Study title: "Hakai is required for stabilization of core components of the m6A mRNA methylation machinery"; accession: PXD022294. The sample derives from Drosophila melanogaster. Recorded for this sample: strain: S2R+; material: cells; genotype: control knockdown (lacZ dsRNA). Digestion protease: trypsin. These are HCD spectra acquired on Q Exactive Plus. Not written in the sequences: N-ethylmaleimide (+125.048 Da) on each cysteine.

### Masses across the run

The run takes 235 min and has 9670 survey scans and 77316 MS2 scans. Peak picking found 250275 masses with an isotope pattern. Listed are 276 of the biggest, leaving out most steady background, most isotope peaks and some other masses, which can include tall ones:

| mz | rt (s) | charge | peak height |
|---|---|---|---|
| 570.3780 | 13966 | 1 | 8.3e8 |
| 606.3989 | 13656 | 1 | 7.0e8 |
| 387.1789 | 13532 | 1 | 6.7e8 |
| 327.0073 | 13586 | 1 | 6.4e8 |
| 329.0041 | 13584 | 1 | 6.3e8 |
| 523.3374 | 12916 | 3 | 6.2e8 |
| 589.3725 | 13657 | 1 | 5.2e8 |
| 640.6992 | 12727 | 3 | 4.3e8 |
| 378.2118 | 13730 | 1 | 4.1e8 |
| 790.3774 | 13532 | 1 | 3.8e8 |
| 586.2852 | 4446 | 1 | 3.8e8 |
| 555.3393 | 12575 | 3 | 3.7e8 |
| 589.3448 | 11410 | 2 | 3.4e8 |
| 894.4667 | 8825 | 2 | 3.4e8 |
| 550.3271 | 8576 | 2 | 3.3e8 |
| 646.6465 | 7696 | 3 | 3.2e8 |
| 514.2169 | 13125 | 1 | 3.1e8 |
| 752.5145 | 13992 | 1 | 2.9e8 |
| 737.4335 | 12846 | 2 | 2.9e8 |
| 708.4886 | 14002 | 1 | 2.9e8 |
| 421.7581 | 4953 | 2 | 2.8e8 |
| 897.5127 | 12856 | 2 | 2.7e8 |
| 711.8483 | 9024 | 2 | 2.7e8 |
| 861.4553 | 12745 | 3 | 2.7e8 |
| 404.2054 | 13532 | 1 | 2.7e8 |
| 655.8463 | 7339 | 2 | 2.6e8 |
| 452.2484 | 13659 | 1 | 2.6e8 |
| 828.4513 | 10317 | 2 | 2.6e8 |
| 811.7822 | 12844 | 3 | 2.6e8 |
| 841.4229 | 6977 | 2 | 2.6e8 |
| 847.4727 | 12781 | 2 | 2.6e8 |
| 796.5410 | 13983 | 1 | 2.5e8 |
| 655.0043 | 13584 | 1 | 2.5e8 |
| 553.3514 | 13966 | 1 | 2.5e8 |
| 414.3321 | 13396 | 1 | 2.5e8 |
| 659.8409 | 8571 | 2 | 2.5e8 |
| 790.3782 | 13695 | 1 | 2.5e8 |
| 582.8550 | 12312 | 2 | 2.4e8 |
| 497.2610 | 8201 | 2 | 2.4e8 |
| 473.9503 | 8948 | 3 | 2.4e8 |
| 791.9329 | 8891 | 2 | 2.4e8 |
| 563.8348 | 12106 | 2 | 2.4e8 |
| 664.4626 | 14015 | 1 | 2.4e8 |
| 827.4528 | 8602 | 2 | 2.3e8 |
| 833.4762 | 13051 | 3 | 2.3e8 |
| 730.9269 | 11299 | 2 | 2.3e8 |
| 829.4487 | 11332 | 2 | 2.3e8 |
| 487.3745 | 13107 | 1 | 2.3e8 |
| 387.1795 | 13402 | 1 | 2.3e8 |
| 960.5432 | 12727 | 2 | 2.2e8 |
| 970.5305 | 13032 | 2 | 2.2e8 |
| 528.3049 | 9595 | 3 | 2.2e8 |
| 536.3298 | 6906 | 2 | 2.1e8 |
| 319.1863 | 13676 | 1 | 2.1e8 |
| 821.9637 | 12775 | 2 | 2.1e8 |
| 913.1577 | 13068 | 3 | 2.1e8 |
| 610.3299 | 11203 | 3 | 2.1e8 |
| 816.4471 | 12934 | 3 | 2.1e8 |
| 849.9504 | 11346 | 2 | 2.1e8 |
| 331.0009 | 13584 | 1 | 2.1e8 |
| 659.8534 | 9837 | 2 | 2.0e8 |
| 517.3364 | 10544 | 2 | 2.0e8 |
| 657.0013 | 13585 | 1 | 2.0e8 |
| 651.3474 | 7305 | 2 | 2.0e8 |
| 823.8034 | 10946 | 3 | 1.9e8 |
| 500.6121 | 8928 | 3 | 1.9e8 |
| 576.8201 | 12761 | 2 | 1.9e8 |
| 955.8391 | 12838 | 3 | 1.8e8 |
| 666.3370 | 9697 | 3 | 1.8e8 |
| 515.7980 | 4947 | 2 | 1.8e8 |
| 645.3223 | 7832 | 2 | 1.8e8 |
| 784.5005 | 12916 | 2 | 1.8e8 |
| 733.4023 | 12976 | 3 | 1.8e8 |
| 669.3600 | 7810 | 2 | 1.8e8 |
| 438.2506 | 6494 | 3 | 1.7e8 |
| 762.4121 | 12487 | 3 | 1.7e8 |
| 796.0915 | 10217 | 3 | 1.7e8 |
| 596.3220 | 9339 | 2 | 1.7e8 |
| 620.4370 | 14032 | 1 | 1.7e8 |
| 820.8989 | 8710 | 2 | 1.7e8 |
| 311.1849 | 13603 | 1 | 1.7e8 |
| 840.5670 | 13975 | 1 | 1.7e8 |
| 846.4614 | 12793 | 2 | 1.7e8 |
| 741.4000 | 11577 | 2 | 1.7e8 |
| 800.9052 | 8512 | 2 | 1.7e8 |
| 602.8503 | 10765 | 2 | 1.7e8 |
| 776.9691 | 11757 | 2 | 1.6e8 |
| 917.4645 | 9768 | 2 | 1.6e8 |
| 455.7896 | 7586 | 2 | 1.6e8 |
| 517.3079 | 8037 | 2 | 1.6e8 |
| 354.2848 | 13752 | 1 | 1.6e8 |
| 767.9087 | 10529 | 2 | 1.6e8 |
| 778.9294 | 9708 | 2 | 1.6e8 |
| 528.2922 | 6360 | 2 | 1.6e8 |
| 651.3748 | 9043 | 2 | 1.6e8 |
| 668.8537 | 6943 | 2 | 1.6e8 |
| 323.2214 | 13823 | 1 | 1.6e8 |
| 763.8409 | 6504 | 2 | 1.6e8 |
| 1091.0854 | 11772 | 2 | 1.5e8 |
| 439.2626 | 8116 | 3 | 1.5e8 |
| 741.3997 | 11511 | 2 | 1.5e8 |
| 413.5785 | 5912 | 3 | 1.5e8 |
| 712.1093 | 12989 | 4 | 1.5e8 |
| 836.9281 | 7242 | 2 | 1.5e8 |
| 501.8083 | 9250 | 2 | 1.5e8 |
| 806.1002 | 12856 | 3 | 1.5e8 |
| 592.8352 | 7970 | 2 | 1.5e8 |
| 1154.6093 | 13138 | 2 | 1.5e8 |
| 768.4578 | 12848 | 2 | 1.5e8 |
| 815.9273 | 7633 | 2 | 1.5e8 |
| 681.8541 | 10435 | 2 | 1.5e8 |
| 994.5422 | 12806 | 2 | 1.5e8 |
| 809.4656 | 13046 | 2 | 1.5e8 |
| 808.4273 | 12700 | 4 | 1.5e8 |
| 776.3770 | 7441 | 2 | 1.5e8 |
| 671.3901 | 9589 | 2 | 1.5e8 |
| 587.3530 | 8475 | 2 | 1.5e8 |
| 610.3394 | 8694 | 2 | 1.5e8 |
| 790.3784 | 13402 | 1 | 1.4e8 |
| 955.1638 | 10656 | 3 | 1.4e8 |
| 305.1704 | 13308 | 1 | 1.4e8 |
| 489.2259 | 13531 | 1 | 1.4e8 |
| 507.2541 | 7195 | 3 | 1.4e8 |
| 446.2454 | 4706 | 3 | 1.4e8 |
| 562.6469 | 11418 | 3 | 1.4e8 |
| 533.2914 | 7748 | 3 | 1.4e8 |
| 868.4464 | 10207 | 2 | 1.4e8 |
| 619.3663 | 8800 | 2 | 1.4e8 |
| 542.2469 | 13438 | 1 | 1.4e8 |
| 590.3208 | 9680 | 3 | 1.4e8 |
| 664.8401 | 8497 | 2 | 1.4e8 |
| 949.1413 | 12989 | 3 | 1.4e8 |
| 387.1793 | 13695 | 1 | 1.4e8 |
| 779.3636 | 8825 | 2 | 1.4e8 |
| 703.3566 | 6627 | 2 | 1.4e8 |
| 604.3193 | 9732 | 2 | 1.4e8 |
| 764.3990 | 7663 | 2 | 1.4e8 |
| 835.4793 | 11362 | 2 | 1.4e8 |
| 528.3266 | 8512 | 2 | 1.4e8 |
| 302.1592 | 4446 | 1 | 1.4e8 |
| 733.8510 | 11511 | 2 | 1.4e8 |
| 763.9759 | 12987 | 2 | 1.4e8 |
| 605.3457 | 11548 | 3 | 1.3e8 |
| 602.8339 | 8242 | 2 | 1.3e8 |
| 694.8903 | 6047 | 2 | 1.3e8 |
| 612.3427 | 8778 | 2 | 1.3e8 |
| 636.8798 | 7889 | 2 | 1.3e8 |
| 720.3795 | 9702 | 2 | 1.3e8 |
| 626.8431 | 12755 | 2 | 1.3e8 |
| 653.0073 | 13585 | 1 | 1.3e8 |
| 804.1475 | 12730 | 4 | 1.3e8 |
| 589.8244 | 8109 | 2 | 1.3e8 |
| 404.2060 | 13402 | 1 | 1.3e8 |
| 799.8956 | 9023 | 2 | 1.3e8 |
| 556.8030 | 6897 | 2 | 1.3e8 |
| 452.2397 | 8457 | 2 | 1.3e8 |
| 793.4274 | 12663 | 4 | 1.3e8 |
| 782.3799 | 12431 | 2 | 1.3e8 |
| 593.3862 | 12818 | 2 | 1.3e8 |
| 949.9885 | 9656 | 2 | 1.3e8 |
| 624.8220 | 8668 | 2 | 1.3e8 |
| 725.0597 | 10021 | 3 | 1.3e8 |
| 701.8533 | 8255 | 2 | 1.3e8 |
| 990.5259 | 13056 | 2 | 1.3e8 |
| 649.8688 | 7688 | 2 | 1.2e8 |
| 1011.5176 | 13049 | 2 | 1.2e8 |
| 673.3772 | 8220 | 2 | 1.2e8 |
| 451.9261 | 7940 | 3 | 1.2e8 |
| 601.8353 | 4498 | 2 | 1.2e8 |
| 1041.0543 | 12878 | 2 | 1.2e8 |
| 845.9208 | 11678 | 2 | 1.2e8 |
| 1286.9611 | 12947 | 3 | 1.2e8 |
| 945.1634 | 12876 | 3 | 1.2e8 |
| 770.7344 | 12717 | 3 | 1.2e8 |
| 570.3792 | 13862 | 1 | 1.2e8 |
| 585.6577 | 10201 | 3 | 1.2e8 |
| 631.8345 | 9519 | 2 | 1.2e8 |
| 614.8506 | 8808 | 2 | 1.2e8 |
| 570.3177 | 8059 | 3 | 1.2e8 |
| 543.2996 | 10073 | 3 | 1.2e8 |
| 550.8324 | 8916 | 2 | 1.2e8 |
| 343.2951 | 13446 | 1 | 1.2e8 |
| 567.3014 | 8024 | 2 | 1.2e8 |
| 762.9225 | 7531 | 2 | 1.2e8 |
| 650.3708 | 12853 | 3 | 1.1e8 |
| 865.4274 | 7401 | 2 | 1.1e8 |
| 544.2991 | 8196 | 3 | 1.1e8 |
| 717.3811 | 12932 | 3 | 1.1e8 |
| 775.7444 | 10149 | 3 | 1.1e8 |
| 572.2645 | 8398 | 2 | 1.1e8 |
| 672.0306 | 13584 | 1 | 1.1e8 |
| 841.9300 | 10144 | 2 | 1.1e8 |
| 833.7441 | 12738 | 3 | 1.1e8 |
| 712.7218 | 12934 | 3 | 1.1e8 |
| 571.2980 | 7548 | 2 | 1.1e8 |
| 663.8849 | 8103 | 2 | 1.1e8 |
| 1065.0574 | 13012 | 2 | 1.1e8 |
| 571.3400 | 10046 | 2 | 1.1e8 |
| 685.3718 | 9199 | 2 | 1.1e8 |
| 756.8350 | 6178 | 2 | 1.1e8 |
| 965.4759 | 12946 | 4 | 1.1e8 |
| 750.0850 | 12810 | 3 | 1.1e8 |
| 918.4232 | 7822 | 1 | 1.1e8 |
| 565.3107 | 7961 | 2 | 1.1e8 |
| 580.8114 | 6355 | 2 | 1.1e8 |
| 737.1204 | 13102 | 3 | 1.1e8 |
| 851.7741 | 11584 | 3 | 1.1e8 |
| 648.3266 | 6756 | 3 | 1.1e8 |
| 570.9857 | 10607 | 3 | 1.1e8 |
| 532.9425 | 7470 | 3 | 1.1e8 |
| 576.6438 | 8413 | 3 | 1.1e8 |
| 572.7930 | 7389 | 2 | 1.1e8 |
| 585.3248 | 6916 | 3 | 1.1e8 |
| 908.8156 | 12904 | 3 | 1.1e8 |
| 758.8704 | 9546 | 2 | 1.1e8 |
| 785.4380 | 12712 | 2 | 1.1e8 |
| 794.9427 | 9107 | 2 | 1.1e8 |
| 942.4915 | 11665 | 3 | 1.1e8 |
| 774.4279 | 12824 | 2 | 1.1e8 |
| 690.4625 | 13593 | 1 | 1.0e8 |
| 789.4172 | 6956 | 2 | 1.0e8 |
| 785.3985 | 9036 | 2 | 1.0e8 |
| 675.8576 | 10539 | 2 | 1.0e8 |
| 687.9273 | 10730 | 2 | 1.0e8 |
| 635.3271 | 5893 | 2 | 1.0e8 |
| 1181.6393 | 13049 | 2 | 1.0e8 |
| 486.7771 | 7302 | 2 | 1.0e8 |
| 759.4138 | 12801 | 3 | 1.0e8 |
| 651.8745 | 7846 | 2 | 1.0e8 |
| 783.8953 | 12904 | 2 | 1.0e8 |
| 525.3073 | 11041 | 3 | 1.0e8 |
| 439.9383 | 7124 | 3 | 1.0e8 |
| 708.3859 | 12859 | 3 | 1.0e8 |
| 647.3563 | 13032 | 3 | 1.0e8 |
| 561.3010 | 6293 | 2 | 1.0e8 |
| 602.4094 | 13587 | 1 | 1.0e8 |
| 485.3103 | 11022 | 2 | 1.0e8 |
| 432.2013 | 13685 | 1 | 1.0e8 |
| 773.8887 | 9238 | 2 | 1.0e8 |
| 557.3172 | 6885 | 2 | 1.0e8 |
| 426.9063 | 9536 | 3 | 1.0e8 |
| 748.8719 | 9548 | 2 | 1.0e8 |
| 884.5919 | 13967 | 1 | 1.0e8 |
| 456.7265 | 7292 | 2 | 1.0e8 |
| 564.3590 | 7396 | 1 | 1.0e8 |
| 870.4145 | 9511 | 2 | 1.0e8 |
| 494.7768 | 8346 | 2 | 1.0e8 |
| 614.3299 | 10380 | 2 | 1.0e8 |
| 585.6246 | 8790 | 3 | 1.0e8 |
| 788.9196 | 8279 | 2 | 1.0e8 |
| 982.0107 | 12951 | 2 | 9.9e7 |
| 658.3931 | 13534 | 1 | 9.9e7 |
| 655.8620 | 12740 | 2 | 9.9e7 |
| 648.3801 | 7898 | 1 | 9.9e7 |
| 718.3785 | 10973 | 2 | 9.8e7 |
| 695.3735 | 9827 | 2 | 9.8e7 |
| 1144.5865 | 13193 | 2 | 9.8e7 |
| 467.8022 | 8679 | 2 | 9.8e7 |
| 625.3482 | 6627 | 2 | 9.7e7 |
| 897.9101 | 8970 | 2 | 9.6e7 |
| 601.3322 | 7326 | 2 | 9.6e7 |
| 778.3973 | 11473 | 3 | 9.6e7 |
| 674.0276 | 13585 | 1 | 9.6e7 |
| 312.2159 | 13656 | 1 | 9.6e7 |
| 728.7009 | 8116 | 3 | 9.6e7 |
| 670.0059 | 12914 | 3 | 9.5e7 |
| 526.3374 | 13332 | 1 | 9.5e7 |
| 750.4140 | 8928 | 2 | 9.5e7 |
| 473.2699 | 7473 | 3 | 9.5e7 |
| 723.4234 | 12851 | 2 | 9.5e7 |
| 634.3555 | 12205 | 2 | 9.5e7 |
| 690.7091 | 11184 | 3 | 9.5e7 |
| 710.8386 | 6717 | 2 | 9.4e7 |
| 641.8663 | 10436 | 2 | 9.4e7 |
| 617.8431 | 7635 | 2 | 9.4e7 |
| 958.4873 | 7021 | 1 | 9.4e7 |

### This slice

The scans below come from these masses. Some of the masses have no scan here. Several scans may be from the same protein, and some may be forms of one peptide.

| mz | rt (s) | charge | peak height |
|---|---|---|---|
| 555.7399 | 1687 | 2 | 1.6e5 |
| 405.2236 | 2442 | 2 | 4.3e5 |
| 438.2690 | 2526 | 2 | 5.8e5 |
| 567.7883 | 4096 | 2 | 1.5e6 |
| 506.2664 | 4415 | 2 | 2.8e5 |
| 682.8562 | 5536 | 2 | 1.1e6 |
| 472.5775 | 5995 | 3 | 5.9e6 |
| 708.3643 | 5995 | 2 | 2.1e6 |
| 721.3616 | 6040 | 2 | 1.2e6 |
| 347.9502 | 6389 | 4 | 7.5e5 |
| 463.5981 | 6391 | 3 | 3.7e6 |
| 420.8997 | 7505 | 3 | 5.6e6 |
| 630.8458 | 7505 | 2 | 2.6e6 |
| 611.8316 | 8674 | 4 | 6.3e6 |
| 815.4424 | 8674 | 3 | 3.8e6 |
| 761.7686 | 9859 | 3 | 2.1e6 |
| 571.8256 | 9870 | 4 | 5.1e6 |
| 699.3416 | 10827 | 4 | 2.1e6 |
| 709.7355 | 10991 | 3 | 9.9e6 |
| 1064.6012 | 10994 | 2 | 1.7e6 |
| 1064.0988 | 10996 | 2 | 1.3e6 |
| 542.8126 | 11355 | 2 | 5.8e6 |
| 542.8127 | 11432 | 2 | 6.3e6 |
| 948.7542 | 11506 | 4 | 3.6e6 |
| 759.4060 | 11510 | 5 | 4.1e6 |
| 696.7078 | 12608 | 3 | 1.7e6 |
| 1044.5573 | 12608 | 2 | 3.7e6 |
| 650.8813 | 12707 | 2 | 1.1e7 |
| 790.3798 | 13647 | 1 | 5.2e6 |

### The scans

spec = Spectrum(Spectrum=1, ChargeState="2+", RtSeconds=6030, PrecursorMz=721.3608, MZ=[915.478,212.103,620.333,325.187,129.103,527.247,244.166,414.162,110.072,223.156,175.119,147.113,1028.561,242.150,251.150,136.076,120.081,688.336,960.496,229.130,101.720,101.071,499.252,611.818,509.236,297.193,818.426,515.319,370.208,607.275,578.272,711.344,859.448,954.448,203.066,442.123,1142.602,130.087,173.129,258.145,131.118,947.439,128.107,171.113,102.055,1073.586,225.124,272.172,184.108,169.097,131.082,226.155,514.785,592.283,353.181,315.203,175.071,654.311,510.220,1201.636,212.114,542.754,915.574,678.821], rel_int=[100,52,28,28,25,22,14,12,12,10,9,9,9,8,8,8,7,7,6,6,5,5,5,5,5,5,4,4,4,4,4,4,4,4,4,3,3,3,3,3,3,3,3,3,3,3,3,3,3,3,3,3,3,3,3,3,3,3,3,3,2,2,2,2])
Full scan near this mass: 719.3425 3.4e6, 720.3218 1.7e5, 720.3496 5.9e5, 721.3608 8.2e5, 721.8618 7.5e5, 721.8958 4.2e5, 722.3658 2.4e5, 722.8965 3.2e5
Fragment assignments:
y1	147.113
y2	244.166
y3	315.203
y5	515.319
y8	818.426
y9	915.478
y10	1028.561
y10^2	514.785
y11	1142.602
y12^2	620.333
b2	203.066
b4	414.162
b5	527.247
y1-H2O	129.103
y1-NH3	130.087
y2-H2O	226.155
y3-H2O	297.193
y12-NH3^2	611.818
b5-H2O	509.236
b5-NH3	510.220
b6-NH3	607.275
a2	175.071
a5	499.252
int(AP)	169.097
int(PN-CO)	184.108
int(PN)	212.103
int(PNL)	325.187
Assignment: SDPNLPSTDLSAPK
Confidence: very strong, 99%
Source protein: RE63961p (CG8793-RA, B7FNQ9)

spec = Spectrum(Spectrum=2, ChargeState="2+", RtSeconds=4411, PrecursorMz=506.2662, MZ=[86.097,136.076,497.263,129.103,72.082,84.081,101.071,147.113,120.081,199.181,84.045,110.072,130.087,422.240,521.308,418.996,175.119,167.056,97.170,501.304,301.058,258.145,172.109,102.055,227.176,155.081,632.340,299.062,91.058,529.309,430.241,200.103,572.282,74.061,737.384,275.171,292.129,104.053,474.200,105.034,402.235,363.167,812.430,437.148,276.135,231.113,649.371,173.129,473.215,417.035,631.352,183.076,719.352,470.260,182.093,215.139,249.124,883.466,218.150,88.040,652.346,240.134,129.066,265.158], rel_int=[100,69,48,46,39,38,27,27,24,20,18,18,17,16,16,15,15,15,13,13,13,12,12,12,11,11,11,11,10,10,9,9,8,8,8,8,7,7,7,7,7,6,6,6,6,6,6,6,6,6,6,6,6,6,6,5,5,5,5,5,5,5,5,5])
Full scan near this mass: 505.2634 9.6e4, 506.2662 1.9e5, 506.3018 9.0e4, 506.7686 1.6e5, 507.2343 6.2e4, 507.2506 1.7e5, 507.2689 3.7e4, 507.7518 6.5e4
Fragment assignments:
y1	147.113
y2	275.171
y3	422.240
y4	521.308
y5	649.371
y6	812.430
y7	883.466
b2	200.103
b3	363.167
y1-H2O	129.103
y1-NH3	130.087
y2-NH3	258.145
y5-NH3	632.340
b2-H2O	182.093
b2-NH3	183.076
b4-H2O	473.215
b4-NH3	474.200
b5-H2O	572.282
b6-H2O	719.352
a1	101.071
a2	172.109
precursor-H2O^2	497.263
int(FQ)	276.135
int(YQ)	292.129
imm(V)	72.082
imm(Q-NH3)	84.045
imm(K-NH3)	84.081
imm(F)	120.081
imm(Y)	136.076
Assignment: QAYQVFQK
Confidence: very strong, 99%
Source protein: RE63961p (CG8793-RA, B7FNQ9)

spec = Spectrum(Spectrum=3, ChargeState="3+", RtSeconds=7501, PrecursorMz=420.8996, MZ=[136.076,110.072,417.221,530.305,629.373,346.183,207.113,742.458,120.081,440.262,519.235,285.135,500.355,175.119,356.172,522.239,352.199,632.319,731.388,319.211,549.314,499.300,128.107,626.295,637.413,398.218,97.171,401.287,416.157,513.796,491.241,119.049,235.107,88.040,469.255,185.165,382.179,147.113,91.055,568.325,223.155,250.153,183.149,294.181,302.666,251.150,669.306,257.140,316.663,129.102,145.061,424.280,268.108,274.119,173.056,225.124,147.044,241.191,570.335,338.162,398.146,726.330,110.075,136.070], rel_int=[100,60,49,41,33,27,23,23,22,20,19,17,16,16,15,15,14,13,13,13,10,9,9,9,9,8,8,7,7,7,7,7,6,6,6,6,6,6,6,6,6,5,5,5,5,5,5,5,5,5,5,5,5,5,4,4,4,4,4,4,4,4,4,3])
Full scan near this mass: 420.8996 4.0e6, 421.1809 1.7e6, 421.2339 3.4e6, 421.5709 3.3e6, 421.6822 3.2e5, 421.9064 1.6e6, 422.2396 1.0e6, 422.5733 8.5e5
Fragment assignments:
y1	175.119
y3	346.183
y4	417.221
y5	530.305
y6	629.373
y7	742.458
y8^2	440.262
y9^2	513.796
y10^2	549.314
b2	235.107
b3	382.179
b4	519.235
b5	632.319
b5^2	316.663
b6	731.388
y5-NH3^2	257.140
a2	207.113
a4	491.241
int(HI-CO)	223.155
int(HI)	251.150
int(FH)	285.135
int(AFH)	356.172
int(FHI)	398.218
int(AFHI)	469.255
imm(H)	110.072
imm(F)	120.081
imm(Y)	136.076
Assignment: YAFHIVLAGNR
Confidence: very strong, 99%
Source protein: RE63961p (CG8793-RA, B7FNQ9)

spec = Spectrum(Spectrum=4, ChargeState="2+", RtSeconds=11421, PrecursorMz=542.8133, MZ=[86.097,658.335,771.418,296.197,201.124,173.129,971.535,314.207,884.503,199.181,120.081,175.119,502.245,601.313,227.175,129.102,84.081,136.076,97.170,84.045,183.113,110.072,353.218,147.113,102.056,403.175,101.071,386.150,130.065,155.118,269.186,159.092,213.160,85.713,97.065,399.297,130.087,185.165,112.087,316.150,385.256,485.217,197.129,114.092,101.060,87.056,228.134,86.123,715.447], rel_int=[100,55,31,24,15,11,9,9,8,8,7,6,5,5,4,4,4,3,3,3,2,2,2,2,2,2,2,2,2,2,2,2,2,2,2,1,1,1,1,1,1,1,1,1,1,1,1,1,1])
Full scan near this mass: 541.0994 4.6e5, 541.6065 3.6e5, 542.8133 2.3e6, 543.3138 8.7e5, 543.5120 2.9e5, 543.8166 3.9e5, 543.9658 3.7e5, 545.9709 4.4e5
Fragment assignments:
y1	175.119
y2	403.175
y3	502.245
y4	601.313
y5	658.335
y6	771.418
y7	884.503
y8	971.535
b2	201.124
b3	314.207
y2-NH3	386.150
y3-NH3	485.217
b2-H2O	183.113
b3-H2O	296.197
a2	173.129
int(IL-CO)	199.181
int(IL)	227.175
imm(L/I)	86.097
imm(R-NH3)	112.087
Assignment: LSILGVVCR
Confidence: very strong, 99%
Source protein: RE63961p (CG8793-RA, B7FNQ9)

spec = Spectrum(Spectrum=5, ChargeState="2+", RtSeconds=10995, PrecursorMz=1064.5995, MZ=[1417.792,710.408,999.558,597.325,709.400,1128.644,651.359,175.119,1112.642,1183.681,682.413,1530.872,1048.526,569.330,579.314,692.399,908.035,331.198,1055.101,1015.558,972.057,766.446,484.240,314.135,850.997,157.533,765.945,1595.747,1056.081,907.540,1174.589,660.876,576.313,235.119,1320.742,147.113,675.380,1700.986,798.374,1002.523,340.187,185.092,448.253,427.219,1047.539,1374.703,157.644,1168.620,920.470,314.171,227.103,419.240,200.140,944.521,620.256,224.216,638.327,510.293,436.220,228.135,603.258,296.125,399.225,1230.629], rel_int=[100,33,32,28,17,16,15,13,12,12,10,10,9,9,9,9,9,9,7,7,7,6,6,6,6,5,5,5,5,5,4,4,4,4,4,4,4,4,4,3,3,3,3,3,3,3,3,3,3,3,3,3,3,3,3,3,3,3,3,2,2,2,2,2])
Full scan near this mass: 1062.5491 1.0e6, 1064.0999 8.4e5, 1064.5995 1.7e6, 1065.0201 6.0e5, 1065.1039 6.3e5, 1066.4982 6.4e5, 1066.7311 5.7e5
Fragment assignments:
y1	175.119
y4	448.253
y5	576.313
y6	675.380
y9	999.558
y10	1112.642
y11	1183.681
y12	1320.742
y12^2	660.876
y13	1417.792
y13^2	709.400
y14	1530.872
y14^2	765.945
y16	1700.986
y16^2	850.997
y17^2	907.540
y18^2	972.057
b2	185.092
b3	314.135
b4	427.219
b5	484.240
b6	597.325
b7	710.408
b9	944.521
b10	1015.558
b11	1128.644
b3-H2O	296.125
b6-H2O	579.314
b7-H2O	692.399
a4	399.225
a6	569.330
a7	682.413
precursor-H2O^2	1055.101
int(QV-CO)	200.140
int(PE)	227.103
int(QV)	228.135
int(PH)	235.119
int(PEL)	340.187
int(LPHA)	419.240
int(PELGL)	510.293
y14^2 13C	766.446
y17^2 13C	908.035
Assignment: SPELGLLPHALPQVVQSSVR picked at isotope +1
Confidence: very strong, 99%
Source protein: RE63961p (CG8793-RA, B7FNQ9)

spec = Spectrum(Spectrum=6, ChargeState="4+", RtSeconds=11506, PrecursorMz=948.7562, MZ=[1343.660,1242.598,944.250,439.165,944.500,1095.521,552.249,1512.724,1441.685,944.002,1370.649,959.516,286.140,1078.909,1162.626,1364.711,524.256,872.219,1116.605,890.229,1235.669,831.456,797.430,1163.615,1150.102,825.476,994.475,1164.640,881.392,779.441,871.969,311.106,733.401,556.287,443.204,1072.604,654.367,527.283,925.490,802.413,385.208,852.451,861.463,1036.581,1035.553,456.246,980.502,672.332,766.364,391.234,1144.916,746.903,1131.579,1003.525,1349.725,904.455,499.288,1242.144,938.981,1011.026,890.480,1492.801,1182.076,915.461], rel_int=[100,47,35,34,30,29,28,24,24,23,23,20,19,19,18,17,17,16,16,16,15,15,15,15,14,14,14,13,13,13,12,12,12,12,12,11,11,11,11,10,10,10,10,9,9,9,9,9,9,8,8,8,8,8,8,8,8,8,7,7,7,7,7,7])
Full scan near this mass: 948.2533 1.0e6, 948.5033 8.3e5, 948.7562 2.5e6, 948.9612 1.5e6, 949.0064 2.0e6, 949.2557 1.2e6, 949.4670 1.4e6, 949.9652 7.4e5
Fragment assignments:
y7	831.456
y8	959.516
y9	1072.604
y10	1235.669
y11	1364.711
y12	1492.801
y12^2	746.903
y21^2	1242.144
y28^3	1078.909
y29^3	1116.605
y30^4	871.969
b4	443.204
b5	556.287
b7	825.476
b12^2	654.367
b14^2	733.401
b15^2	797.430
b16^2	861.463
b17^2	925.490
b23^3	852.451
b25^3	944.500
b19-NH3^2	1011.026
precursor-NH3^4	944.002
int(NELV)	456.246
y30^4 13C	872.219
precursor-NH3^4 13C	944.250
Assignment: SFAHLLRPGSLQSAQQQTSFLKEYIQTQNELVK picked at isotope +2
Confidence: strong, 90%
Source protein: RE63961p (CG8793-RA, B7FNQ9)

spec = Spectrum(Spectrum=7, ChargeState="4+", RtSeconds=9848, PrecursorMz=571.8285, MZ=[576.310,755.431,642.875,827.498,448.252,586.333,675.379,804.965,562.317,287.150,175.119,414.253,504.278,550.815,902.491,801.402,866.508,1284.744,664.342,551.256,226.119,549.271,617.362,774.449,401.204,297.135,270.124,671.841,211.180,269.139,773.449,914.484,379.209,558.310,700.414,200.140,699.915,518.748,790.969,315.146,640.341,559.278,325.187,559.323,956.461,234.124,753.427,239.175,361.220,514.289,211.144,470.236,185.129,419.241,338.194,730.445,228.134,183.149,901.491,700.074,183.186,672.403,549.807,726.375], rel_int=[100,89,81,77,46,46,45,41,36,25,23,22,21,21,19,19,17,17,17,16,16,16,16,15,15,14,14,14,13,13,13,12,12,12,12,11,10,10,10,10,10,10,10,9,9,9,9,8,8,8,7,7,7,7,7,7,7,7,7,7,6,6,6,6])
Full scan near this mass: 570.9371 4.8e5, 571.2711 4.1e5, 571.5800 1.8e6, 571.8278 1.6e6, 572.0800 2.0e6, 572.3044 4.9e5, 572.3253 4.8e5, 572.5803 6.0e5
Fragment assignments:
y1	175.119
y3	361.220
y4	448.252
y5	576.310
y6	675.379
y6^2	338.194
y7	774.449
b4	470.236
b6	640.341
b7	753.427
b8	866.508
b10^2	550.815
b11^2	586.333
b12	1284.744
b12^2	642.875
b14^2	755.431
b15^2	804.965
y5-NH3	559.278
int(LP-CO)	183.149
int(AL)	185.129
int(QV-CO)	200.140
int(LP)	211.144
int(PQ)	226.119
int(QV)	228.134
int(PQV)	325.187
int(LPHA)	419.241
Assignment: RSPELGLLPHALPQVVQSSVR picked at isotope +1
Confidence: very strong, 99%
Source protein: RE63961p (CG8793-RA, B7FNQ9)

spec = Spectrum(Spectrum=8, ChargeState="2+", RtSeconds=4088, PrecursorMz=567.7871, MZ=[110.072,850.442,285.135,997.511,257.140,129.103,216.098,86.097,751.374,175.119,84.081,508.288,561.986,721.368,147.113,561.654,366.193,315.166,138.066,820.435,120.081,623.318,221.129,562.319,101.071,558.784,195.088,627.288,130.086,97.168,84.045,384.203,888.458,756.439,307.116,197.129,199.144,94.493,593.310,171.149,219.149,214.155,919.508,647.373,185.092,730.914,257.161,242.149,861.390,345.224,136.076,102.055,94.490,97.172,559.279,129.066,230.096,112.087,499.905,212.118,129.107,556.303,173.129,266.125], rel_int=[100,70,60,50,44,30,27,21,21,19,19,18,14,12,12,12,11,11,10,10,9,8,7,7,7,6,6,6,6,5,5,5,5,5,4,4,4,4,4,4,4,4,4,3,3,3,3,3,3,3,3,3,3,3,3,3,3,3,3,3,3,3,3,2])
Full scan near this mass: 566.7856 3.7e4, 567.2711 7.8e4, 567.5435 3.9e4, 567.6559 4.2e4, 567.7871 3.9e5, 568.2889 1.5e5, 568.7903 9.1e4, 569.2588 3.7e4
Fragment assignments:
y1	175.119
y3	345.224
y4	508.288
y5	623.318
y6	751.374
y7	850.442
y8	997.511
b2	285.135
b3	384.203
b5	627.288
b7	861.390
y2-NH3	257.161
b3-H2O	366.193
a2	257.140
precursor-H2O^2	558.784
precursor-NH3^2	559.279
imm(Q-NH3)	84.045
imm(Q)	101.071
imm(H)	110.072
imm(R-NH3)	112.087
imm(F)	120.081
imm(Y)	136.076
Assignment: HFVQDYAVR
Confidence: very strong, 99%
Source protein: RE63961p (CG8793-RA, B7FNQ9)

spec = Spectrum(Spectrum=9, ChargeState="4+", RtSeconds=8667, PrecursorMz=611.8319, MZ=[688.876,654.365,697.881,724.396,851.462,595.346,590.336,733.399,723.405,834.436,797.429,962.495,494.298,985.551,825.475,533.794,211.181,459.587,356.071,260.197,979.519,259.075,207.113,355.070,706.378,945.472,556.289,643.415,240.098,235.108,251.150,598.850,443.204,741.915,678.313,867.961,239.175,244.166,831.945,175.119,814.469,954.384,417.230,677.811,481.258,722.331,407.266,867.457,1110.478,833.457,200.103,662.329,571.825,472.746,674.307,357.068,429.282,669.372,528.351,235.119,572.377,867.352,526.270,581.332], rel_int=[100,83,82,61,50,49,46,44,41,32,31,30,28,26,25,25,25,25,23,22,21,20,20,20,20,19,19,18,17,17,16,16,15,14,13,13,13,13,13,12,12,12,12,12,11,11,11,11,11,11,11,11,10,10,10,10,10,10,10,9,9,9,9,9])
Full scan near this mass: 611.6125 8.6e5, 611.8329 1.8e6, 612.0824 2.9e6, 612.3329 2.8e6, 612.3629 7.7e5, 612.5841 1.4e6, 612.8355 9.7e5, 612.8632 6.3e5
Fragment assignments:
y2	260.197
y3	407.266
y4	494.298
y5	595.346
y6	723.405
y7	851.462
y8	979.519
b2	235.108
b4	443.204
b5	556.289
b6	669.372
b7	825.475
b10^2	533.794
b11^2	590.336
b12^2	654.365
b13^2	697.881
b14^2	733.399
b15^2	797.429
y6-NH3	706.378
y7-H2O	833.457
y7-NH3	834.436
y7-H2O^2	417.230
y8-NH3	962.495
y8-H2O^2	481.258
b11-H2O^2	581.332
b13-H2O^2	688.876
b14-H2O^2	724.396
a2	207.113
int(AQ)	200.103
int(HL)	251.150
Assignment: SFAHLLRPGSLQSAQQQTSFLK
Confidence: very strong, 98%
Source protein: RE63961p (CG8793-RA, B7FNQ9)

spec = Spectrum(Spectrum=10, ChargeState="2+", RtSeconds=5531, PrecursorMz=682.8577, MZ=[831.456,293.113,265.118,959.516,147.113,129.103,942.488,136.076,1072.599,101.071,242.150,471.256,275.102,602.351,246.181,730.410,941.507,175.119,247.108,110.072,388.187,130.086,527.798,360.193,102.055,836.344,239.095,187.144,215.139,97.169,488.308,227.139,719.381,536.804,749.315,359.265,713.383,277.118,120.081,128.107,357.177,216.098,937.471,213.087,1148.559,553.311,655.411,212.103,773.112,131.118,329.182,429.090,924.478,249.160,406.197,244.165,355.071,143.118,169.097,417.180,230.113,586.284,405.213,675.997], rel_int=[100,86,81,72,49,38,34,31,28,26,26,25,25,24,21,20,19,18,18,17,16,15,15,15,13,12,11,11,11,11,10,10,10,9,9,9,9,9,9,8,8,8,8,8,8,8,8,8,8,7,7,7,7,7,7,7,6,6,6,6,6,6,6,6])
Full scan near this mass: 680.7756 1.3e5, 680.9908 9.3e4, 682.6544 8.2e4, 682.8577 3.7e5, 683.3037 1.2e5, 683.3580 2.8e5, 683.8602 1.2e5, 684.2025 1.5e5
Fragment assignments:
y1	147.113
y2	246.181
y3	359.265
y4	488.308
y5	602.351
y6	730.410
y7	831.456
y8	959.516
y9	1072.599
y9^2	536.804
b2	293.113
b3	406.197
y1-H2O	129.103
y1-NH3	130.086
y6-NH3	713.383
y8-H2O	941.507
y8-NH3	942.488
y8-H2O^2	471.256
y9-H2O^2	527.798
b2-H2O	275.102
b3-H2O	388.187
a1	102.055
a2	265.118
int(QT-H2O)	212.103
int(QT)	230.113
int(IQ)	242.150
int(NEL)	357.177
int(YIQ)	405.213
imm(Q)	101.071
imm(Y)	136.076
Assignment: EYIQTQNELVK
Confidence: very strong, 99%
Source protein: RE63961p (CG8793-RA, B7FNQ9)

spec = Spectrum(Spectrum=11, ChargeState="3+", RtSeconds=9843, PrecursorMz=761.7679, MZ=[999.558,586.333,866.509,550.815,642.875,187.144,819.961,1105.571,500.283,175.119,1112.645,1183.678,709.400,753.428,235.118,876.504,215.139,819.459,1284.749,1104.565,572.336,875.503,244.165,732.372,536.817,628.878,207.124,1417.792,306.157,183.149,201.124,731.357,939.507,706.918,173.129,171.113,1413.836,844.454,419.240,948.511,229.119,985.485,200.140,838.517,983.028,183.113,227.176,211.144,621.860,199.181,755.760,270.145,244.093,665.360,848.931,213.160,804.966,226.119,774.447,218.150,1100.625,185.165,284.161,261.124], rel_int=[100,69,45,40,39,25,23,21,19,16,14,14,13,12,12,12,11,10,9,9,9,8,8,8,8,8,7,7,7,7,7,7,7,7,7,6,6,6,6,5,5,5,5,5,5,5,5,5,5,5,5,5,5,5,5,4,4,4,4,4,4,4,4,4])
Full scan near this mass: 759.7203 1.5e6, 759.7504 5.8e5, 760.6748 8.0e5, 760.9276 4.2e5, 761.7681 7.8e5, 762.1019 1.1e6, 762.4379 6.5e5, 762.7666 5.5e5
Fragment assignments:
y1	175.119
y7	774.447
y9	999.558
y9^2	500.283
y10	1112.645
y11	1183.678
y13	1417.792
y13^2	709.400
b7	753.428
b8	866.509
b10	1100.625
b10^2	550.815
b11^2	586.333
b12	1284.749
b12^2	642.875
b15^2	804.966
a8	838.517
precursor-H2O^3	755.760
int(LG)	171.113
int(LP-CO)	183.149
int(LL-CO)	199.181
int(PH-CO)	207.124
int(LP)	211.144
int(PQ)	226.119
int(LL)	227.176
int(PH)	235.118
int(PHA)	306.157
int(LPHA)	419.240
Assignment: RSPELGLLPHALPQVVQSSVR
Confidence: strong, 90%
Source protein: RE63961p (CG8793-RA, B7FNQ9)

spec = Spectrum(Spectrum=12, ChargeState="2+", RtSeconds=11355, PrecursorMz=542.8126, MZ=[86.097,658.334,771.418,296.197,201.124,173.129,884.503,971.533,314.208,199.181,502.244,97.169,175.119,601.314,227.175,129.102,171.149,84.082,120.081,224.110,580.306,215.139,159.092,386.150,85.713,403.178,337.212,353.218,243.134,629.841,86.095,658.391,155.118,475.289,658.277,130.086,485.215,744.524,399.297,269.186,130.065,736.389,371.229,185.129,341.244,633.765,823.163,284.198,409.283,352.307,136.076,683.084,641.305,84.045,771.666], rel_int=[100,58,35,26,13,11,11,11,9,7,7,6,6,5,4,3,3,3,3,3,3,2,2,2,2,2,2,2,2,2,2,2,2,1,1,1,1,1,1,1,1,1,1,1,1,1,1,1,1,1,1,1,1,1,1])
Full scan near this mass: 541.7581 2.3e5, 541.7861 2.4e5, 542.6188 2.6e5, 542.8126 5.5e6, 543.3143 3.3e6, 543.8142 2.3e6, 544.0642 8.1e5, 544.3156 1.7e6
The same precursor as scan 4. Shared peaks include scan 4's y1, y2, y3, y4, y5, y6, y7 and y8.
Fragment assignments:
y1	175.119
y2	403.178
y3	502.244
y4	601.314
y5	658.334
y6	771.418
y7	884.503
y8	971.533
b2	201.124
b3	314.208
y2-NH3	386.150
y3-NH3	485.215
y5-NH3	641.305
b3-H2O	296.197
b4-H2O	409.283
a2	173.129
int(IL-CO)	199.181
int(IL)	227.175
int(ILG)	284.198
int(SILG)	371.229
imm(L/I)	86.097
Assignment: LSILGVVCR
Confidence: very strong, 99%
Source protein: RE63961p (CG8793-RA, B7FNQ9)

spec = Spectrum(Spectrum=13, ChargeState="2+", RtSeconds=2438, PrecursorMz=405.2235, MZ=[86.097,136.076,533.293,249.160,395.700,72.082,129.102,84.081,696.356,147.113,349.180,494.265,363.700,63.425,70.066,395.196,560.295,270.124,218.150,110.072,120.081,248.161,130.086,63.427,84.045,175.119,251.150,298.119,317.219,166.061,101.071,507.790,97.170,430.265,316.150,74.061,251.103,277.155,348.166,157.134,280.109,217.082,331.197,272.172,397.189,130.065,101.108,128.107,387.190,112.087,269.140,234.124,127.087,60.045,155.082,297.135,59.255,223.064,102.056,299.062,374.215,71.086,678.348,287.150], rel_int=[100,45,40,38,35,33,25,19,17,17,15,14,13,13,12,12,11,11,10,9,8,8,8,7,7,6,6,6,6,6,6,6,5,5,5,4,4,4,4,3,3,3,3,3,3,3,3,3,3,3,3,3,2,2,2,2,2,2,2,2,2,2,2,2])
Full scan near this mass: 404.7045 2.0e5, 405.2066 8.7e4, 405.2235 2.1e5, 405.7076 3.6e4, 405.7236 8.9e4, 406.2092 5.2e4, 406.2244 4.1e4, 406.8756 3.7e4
Fragment assignments:
y1	147.113
y2	218.150
y3	317.219
y5	533.293
y6	696.356
b2	277.155
y1-H2O	129.102
y1-NH3	130.086
y6-H2O	678.348
a2	249.160
int(SE)	217.082
int(YS)	251.103
int(SEV)	316.150
int(SEVA)	387.190
imm(S)	60.045
imm(V)	72.082
imm(E-H2O)	84.045
imm(K-NH3)	84.081
imm(L/I)	86.097
imm(K)	101.108
imm(E)	102.056
imm(Y)	136.076
Assignment: LYSEVAK
Confidence: moderate, 75%
Competing matches: something else, very weak, 25%
Source protein: RE63961p (CG8793-RA, B7FNQ9), if the peptide is right

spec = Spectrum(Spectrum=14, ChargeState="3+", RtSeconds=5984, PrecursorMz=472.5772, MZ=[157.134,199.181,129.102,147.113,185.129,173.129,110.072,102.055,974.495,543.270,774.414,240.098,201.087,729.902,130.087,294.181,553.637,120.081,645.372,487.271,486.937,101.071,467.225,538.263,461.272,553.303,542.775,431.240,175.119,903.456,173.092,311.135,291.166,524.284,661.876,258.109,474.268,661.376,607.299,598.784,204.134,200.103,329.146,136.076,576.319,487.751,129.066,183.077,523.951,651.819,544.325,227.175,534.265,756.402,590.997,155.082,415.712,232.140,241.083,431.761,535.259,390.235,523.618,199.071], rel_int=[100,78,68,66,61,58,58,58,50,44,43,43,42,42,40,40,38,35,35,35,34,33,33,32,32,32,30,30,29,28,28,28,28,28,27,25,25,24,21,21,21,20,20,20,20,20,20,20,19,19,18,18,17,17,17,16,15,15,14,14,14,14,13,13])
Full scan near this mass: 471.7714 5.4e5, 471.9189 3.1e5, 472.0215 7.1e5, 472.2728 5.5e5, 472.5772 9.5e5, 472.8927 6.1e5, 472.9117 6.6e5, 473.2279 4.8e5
Fragment assignments:
y1	147.113
y2	294.181
y3	431.240
y4	544.325
y5	645.372
y6	774.414
y7	903.456
y8	974.495
y8^2	487.751
y11^2	651.819
b2	185.129
y1-H2O	129.102
y1-NH3	130.087
y6-H2O	756.402
y9-H2O^2	542.775
y9-NH3^2	543.270
y10-H2O^2	607.299
a2	157.134
int(AEQ-H2O)	311.135
int(AEQ)	329.146
imm(Q)	101.071
imm(E)	102.055
imm(H)	110.072
imm(F)	120.081
Assignment: LAEQAEETLHFK
Confidence: very strong, 99%
Source protein: RE63961p (CG8793-RA, B7FNQ9)

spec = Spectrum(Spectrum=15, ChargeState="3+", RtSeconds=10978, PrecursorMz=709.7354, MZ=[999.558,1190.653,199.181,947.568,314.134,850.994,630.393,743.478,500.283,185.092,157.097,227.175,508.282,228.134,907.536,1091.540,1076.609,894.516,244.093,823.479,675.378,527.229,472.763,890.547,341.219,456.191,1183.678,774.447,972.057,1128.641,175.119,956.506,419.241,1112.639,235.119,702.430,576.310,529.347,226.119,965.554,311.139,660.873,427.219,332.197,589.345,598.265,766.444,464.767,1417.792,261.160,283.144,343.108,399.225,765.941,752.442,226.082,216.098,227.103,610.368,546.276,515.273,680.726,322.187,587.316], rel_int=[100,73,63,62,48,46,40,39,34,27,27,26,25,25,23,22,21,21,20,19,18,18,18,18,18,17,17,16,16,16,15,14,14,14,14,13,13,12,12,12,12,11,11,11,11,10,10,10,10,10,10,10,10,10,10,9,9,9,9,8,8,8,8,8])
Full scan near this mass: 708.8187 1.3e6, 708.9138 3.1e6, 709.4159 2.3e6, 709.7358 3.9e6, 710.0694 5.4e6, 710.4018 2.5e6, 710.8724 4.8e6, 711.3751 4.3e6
Relative to scan 11, the neutral mass is about 156.10 Da lighter. Recurring here: that scan's y1, y7, y9, y9^2, y10, y11 and y13. Shifted by that mass, divided by the ion's charge: that scan's b10^2 to 472.763 (b9^2 here), b11^2 to 508.282 (b10^2 here), b12 to 1128.641 (b11 here).
Fragment assignments:
y1	175.119
y5	576.310
y6	675.378
y7	774.447
y9	999.558
y9^2	500.283
y10	1112.639
y11	1183.678
y12^2	660.873
y13	1417.792
y14^2	765.941
y16^2	850.994
y17^2	907.536
y18^2	972.057
y19^3	680.726
b2	185.092
b3	314.134
b4	427.219
b9^2	472.763
b10^2	508.282
b11	1128.641
a2	157.097
a4	399.225
int(HAL)	322.187
int(LPHA)	419.241
y14^2 13C	766.444
Assignment: SPELGLLPHALPQVVQSSVR
Confidence: very strong, 99%
Source protein: RE63961p (CG8793-RA, B7FNQ9)

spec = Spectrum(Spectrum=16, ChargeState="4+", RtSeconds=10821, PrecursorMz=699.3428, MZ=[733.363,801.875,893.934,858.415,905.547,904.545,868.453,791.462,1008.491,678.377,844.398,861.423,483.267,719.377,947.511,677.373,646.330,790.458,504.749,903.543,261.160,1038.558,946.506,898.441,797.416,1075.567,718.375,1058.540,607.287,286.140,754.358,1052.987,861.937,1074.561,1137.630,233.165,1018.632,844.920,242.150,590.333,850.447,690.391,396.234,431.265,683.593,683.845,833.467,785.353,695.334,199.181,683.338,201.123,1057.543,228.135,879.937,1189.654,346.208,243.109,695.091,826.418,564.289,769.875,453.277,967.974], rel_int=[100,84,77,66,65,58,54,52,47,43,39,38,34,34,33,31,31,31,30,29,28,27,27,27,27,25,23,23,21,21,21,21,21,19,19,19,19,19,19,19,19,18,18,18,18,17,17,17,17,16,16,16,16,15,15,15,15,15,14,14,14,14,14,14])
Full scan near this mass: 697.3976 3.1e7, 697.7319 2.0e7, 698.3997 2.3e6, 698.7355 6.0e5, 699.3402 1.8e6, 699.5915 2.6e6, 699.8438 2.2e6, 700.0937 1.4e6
Fragment assignments:
y3	346.208
y4	483.267
y5	646.330
y6	733.363
y7	861.423
y8	1008.491
y8^2	504.749
y17^2	1052.987
b13^2	801.875
b14^2	858.415
b15^2	893.934
y2-NH3	201.123
y7-NH3	844.398
precursor-CH4SO^4	683.338
precursor-NH3^4	695.091
int(LGD)	286.140
precursor-CH4SO^4 13C	683.593
precursor-CH4SO^4 13C2	683.845
Assignment: KLGDLYFM[Oxidation]FGHYNLAFQSYHQAK
Confidence: strong, 90%
Source protein: RE63961p (CG8793-RA, B7FNQ9)

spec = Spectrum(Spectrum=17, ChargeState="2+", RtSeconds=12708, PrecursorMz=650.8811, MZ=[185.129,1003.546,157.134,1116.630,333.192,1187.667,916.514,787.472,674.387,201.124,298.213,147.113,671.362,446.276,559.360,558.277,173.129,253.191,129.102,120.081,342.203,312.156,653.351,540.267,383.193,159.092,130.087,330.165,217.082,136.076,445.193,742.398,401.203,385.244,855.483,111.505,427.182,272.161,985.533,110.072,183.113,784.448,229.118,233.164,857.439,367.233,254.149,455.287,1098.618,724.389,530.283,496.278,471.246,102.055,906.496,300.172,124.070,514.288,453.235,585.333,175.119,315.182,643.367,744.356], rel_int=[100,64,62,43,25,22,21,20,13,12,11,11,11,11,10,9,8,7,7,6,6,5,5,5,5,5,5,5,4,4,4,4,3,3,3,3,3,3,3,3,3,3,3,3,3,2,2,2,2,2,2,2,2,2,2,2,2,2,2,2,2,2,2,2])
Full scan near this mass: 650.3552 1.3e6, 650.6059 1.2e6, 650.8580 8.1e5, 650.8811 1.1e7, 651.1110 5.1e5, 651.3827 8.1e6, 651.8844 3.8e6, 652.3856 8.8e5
Fragment assignments:
y1	147.113
y2	333.192
y3	446.276
y4	559.360
y5	674.387
y6	787.472
y7	916.514
y8	1003.546
y9	1116.630
y10	1187.667
b2	185.129
b3	298.213
b4	385.244
b5	514.288
b7	742.398
b8	855.483
y1-H2O	129.102
y1-NH3	130.087
y2-H2O	315.182
y8-H2O	985.533
y9-H2O	1098.618
y10-H2O^2	585.333
b4-H2O	367.233
b5-H2O	496.278
b7-H2O	724.389
a2	157.134
int(LS-CO)	173.129
int(LS-H2O)	183.113
int(LS)	201.124
int(SE)	217.082
int(ID)	229.118
int(ALS-H2O)	254.149
int(ALS)	272.161
int(LW)	300.172
int(LSE-H2O)	312.156
int(LSE)	330.165
int(IDL)	342.203
int(ALSE)	401.203
int(SEID)	445.193
int(IDLL)	455.287
int(EIDL)	471.246
imm(E)	102.055
imm(W)	159.092
Assignment: IALSEIDLLWK
Confidence: very strong, 99%
Source protein: RE63961p (CG8793-RA, B7FNQ9)

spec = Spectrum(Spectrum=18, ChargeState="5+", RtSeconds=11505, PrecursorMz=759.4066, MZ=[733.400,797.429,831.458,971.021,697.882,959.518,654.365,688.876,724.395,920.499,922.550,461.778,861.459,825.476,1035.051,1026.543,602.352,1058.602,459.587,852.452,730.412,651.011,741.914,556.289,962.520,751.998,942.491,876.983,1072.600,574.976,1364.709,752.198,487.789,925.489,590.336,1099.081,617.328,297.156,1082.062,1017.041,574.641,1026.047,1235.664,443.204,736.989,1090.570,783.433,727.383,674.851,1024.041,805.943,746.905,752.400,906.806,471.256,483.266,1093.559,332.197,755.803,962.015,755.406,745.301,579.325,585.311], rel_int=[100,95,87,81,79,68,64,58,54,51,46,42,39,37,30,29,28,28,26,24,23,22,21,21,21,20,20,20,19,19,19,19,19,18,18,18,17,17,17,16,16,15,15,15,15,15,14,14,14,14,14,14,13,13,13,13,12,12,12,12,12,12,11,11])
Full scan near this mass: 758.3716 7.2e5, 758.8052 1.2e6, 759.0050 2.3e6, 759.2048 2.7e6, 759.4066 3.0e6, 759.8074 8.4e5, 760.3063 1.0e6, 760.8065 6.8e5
Fragment assignments:
y5	602.352
y6	730.412
y7	831.458
y8	959.518
y9	1072.600
y10	1235.664
y11	1364.709
y12^2	746.905
y14^2	876.983
y15^2	920.499
y16^2	971.021
y17^2	1035.051
y18^2	1099.081
b4	443.204
b5	556.289
b7	825.476
b11^2	590.336
b12^2	654.365
b13^2	697.882
b14^2	733.400
b15^2	797.429
b16^2	861.459
b16^3	574.641
b17^2	925.489
b17^3	617.328
b18^3	651.011
b23^3	852.452
b24^3	906.806
y8-NH3	942.491
y8-H2O^2	471.256
y16-H2O^2	962.015
y17-H2O^2	1026.047
y17-NH3^2	1026.543
y18-NH3^2	1090.570
b9-NH3	962.520
b13-H2O^2	688.876
b14-H2O^2	724.395
precursor-NH3^5	755.406
b16^3 13C	574.976
Assignment: SFAHLLRPGSLQSAQQQTSFLKEYIQTQNELVK picked at isotope +3
Confidence: very strong, 99%
Source protein: RE63961p (CG8793-RA, B7FNQ9)

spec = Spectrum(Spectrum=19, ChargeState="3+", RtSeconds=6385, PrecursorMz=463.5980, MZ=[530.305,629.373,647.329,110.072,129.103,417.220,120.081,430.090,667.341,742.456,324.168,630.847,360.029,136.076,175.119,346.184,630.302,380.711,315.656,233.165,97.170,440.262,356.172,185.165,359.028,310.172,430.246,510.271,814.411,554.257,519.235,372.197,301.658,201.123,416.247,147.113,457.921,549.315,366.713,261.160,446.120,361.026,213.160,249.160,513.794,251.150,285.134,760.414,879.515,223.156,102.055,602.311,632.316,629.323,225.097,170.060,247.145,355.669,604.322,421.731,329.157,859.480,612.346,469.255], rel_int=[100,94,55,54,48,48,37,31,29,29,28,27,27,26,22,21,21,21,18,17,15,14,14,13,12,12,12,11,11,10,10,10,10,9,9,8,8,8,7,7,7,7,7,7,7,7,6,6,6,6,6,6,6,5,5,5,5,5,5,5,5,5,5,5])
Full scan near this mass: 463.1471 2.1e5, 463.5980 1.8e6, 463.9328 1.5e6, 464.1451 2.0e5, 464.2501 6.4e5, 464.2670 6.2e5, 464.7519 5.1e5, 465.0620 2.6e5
Against scan 3, this peptide measures about 128.10 Da heavier. Recurring here: scan 3's y3, y4, y5, y6, y7, y8^2, y9^2 and y10^2. Shifted by that mass, divided by the ion's charge: that scan's b3 to 510.271 (b4 here), b4 to 647.329 (b5 here), b5 to 760.414 (b6 here), b5^2 to 380.711 (b6^2 here), b6 to 859.480 (b7 here).
Fragment assignments:
y1	175.119
y3	346.184
y4	417.220
y5	530.305
y6	629.373
y7	742.456
y8	879.515
y8^2	440.262
y9^2	513.794
y10^2	549.315
y11^2	630.847
b4	510.271
b5	647.329
b5^2	324.168
b6	760.414
b6^2	380.711
b7	859.480
b7^2	430.246
y3-NH3	329.157
y6-NH3	612.346
b5-H2O	629.323
b5-NH3	630.302
b5-NH3^2	315.656
b6-NH3^2	372.197
b7-NH3^2	421.731
precursor-NH3^3	457.921
int(IV-CO)	185.165
int(IV)	213.160
int(HI-CO)	223.156
int(HI)	251.150
int(FH)	285.134
int(AFH)	356.172
int(AFHI)	469.255
int(YAFH)	519.235
imm(H)	110.072
imm(F)	120.081
imm(Y)	136.076
Assignment: KYAFHIVLAGNR
Confidence: very strong, 99%
Source protein: RE63961p (CG8793-RA, B7FNQ9)

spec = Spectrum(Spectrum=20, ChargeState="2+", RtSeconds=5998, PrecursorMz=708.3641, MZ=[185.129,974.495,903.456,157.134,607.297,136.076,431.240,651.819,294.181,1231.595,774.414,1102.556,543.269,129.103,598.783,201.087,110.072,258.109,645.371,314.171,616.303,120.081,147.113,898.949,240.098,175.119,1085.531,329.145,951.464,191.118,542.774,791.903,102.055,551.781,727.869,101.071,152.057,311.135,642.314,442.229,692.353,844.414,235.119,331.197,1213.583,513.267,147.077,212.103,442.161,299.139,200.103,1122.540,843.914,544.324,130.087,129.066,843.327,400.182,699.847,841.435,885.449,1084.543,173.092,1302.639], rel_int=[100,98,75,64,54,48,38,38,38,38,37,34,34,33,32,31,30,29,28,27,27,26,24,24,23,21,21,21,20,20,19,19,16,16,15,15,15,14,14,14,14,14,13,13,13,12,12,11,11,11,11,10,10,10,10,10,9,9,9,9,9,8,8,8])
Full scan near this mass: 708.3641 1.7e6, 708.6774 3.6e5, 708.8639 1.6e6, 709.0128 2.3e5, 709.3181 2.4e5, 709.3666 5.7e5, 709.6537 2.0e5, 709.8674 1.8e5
Same neutral mass as scan 14, at another charge and at about the same time. The peaks in common include scan 14's y2, y3, y4, y5, y6, y7, y8 and y11^2.
Fragment assignments:
y1	147.113
y2	294.181
y3	431.240
y4	544.324
y5	645.371
y6	774.414
y7	903.456
y8	974.495
y9	1102.556
y9^2	551.781
y10	1231.595
y10^2	616.303
y11	1302.639
y11^2	651.819
b2	185.129
b3	314.171
b4	442.229
b5	513.267
b6	642.314
b10	1122.540
y1-H2O	129.103
y1-NH3	130.087
y7-H2O	885.449
y9-H2O	1084.543
y9-NH3	1085.531
y9-H2O^2	542.774
y9-NH3^2	543.269
y10-H2O	1213.583
y10-H2O^2	607.297
a2	157.134
precursor-NH3^2	699.847
int(AE-CO)	173.092
int(QA)	200.103
int(AE)	201.087
int(EQ-H2O)	240.098
int(EQ)	258.109
int(AEQ-H2O)	311.135
int(AEQ)	329.145
int(AEQA)	400.182
imm(Q)	101.071
imm(E)	102.055
imm(H)	110.072
imm(F)	120.081
Assignment: LAEQAEETLHFK
Confidence: very strong, 99%
Source protein: RE63961p (CG8793-RA, B7FNQ9)

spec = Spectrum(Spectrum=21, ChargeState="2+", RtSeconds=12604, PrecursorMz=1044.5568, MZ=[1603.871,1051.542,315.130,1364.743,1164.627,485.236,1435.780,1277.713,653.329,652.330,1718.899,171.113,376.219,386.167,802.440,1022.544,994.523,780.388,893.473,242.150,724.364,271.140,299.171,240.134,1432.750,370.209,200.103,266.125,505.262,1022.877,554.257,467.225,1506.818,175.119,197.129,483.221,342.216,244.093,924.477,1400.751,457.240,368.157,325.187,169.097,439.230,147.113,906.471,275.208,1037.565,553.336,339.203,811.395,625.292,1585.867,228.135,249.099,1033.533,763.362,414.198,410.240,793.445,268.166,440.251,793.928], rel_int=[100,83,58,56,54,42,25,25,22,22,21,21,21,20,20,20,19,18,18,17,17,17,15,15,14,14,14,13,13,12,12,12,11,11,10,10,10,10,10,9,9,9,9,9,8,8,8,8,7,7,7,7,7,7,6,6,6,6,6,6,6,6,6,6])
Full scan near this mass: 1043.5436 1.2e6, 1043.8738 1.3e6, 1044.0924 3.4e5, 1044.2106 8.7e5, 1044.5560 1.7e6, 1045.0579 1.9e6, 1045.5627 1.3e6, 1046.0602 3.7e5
Fragment assignments:
y1	147.113
y3	376.219
y4	505.262
y5	652.330
y6	780.388
y7	893.473
y8	994.523
y9	1051.542
y10	1164.627
y11	1277.713
y12	1364.743
y13	1435.780
y14	1506.818
y15	1603.871
y15^2	802.440
y16	1718.899
b2	171.113
b3	242.150
b4	299.171
b5	370.209
b6	485.236
b8	653.329
b9	724.364
b10	811.395
b11	924.477
b12	1037.565
y6-NH3	763.362
y9-H2O	1033.533
y15-H2O	1585.867
y15-NH3^2	793.928
b6-H2O	467.225
b11-H2O	906.471
a5	342.216
a6	457.240
int(PA)	169.097
int(AAG)	200.103
int(PAA)	240.134
int(GAD)	244.093
int(AAGA)	271.140
int(AGAD)	315.130
int(PAASL)	440.251
int(PAASLL)	553.336
Assignment: VAAGADPAASLLGTLQFETQK
Confidence: very strong, 99%
Source protein: RE63961p (CG8793-RA, B7FNQ9)

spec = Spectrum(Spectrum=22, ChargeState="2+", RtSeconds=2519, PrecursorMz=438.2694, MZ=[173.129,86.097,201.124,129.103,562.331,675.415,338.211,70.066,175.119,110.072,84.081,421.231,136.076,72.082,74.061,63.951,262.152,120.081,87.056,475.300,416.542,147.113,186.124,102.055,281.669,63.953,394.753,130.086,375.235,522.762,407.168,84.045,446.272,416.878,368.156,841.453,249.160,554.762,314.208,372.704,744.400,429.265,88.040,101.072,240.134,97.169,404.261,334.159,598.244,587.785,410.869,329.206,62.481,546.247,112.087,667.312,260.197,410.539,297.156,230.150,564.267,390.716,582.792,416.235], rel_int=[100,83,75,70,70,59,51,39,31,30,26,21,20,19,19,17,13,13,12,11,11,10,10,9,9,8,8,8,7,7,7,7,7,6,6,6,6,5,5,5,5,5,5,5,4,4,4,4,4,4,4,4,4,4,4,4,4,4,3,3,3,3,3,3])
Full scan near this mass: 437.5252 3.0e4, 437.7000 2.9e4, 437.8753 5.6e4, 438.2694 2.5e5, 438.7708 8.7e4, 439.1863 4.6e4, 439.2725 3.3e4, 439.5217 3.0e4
Fragment assignments:
y1	175.119
y3	404.261
y4	475.300
y5	562.331
y5^2	281.669
y6	675.415
y6^2	338.211
y7^2	394.753
b2	201.124
b3	314.208
y6-H2O^2	329.206
a2	173.129
precursor-H2O^2	429.265
int(TK)	230.150
imm(T)	74.061
imm(K-NH3)	84.081
imm(L/I)	86.097
imm(R-NH3)	112.087
Assignment: SLLSATKR
Confidence: very strong, 99%
Source protein: RE63961p (CG8793-RA, B7FNQ9)

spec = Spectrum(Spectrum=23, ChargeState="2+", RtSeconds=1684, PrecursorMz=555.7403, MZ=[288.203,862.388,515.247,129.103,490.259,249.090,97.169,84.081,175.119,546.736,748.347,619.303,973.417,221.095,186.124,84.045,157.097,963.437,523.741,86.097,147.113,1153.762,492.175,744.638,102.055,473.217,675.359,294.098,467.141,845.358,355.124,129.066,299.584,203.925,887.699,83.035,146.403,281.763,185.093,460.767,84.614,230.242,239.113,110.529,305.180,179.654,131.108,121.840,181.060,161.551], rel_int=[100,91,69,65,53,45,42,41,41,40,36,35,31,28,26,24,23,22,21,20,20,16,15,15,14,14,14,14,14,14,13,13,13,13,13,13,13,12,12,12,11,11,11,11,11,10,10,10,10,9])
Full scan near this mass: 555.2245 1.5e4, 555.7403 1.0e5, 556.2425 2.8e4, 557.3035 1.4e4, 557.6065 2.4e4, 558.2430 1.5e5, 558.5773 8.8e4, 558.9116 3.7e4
Fragment assignments:
y1	175.119
y2	288.203
y4	490.259
y5	619.303
y6	748.347
y7	862.388
y8	963.437
b2	249.090
b4	492.175
y7-NH3	845.358
y8-H2O^2	473.217
b2-CH4SO	185.093
a2	221.095
precursor-CH4SO^2	523.741
precursor-H2O^2	546.736
imm(E-H2O)	84.045
imm(L/I)	86.097
imm(E)	102.055
Assignment: M[Oxidation]TNEESDLR
Confidence: very strong, 99%
Source protein: RE63961p (CG8793-RA, B7FNQ9)

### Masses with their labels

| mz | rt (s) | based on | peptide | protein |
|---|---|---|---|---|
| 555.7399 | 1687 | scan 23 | M[Oxidation]TNEESDLR | RE63961p (B7FNQ9) |
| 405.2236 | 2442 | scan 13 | LYSEVAK (uncertain) | RE63961p (B7FNQ9), if the peptide is right |
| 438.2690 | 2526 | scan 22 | SLLSATKR | RE63961p (B7FNQ9) |
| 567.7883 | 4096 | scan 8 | HFVQDYAVR | RE63961p (B7FNQ9) |
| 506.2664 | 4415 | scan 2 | QAYQVFQK | RE63961p (B7FNQ9) |
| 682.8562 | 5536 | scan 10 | EYIQTQNELVK | RE63961p (B7FNQ9) |
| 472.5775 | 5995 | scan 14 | LAEQAEETLHFK | RE63961p (B7FNQ9) |
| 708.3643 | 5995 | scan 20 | LAEQAEETLHFK | RE63961p (B7FNQ9) |
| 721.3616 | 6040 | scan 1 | SDPNLPSTDLSAPK | RE63961p (B7FNQ9) |
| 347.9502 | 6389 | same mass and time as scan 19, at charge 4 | KYAFHIVLAGNR | RE63961p (B7FNQ9) |
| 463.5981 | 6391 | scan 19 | KYAFHIVLAGNR | RE63961p (B7FNQ9) |
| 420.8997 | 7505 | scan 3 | YAFHIVLAGNR | RE63961p (B7FNQ9) |
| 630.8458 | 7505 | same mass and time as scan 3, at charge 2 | YAFHIVLAGNR | RE63961p (B7FNQ9) |
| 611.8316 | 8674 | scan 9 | SFAHLLRPGSLQSAQQQTSFLK | RE63961p (B7FNQ9) |
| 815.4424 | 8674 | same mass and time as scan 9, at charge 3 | SFAHLLRPGSLQSAQQQTSFLK | RE63961p (B7FNQ9) |
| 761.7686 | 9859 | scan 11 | RSPELGLLPHALPQVVQSSVR | RE63961p (B7FNQ9) |
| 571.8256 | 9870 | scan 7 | RSPELGLLPHALPQVVQSSVR picked at isotope +1 | RE63961p (B7FNQ9) |
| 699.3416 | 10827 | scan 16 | KLGDLYFM[Oxidation]FGHYNLAFQSYHQAK | RE63961p (B7FNQ9) |
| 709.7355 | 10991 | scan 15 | SPELGLLPHALPQVVQSSVR | RE63961p (B7FNQ9) |
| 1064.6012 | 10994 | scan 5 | SPELGLLPHALPQVVQSSVR picked at isotope +1 | RE63961p (B7FNQ9) |
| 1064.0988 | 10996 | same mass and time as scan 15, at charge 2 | SPELGLLPHALPQVVQSSVR | RE63961p (B7FNQ9) |
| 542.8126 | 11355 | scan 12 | LSILGVVCR | RE63961p (B7FNQ9) |
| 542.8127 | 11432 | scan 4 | LSILGVVCR | RE63961p (B7FNQ9) |
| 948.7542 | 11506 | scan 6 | SFAHLLRPGSLQSAQQQTSFLKEYIQTQNELVK picked at isotope +2 | RE63961p (B7FNQ9) |
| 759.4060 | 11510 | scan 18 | SFAHLLRPGSLQSAQQQTSFLKEYIQTQNELVK picked at isotope +3 | RE63961p (B7FNQ9) |
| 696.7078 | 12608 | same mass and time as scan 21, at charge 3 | VAAGADPAASLLGTLQFETQK | RE63961p (B7FNQ9) |
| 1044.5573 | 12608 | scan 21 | VAAGADPAASLLGTLQFETQK | RE63961p (B7FNQ9) |
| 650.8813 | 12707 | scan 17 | IALSEIDLLWK | RE63961p (B7FNQ9) |
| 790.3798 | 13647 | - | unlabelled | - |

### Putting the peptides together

- Scans 1, 2, 3, 4, 5, 6, 7, 8, 9, 10, 11, 12, 14, 15, 16, 17, 18, 19, 20, 21, 22 and 23: 17 peptides of RE63961p (CG8793-RA, B7FNQ9). These scans cover residues 254-267, 359-367, 393-400, 430-452, 533-541, 563-574, 590-597, 627-680, 771-781, 822-833 and 842-871 of its 1319 residues. Scan 13 may belong here too.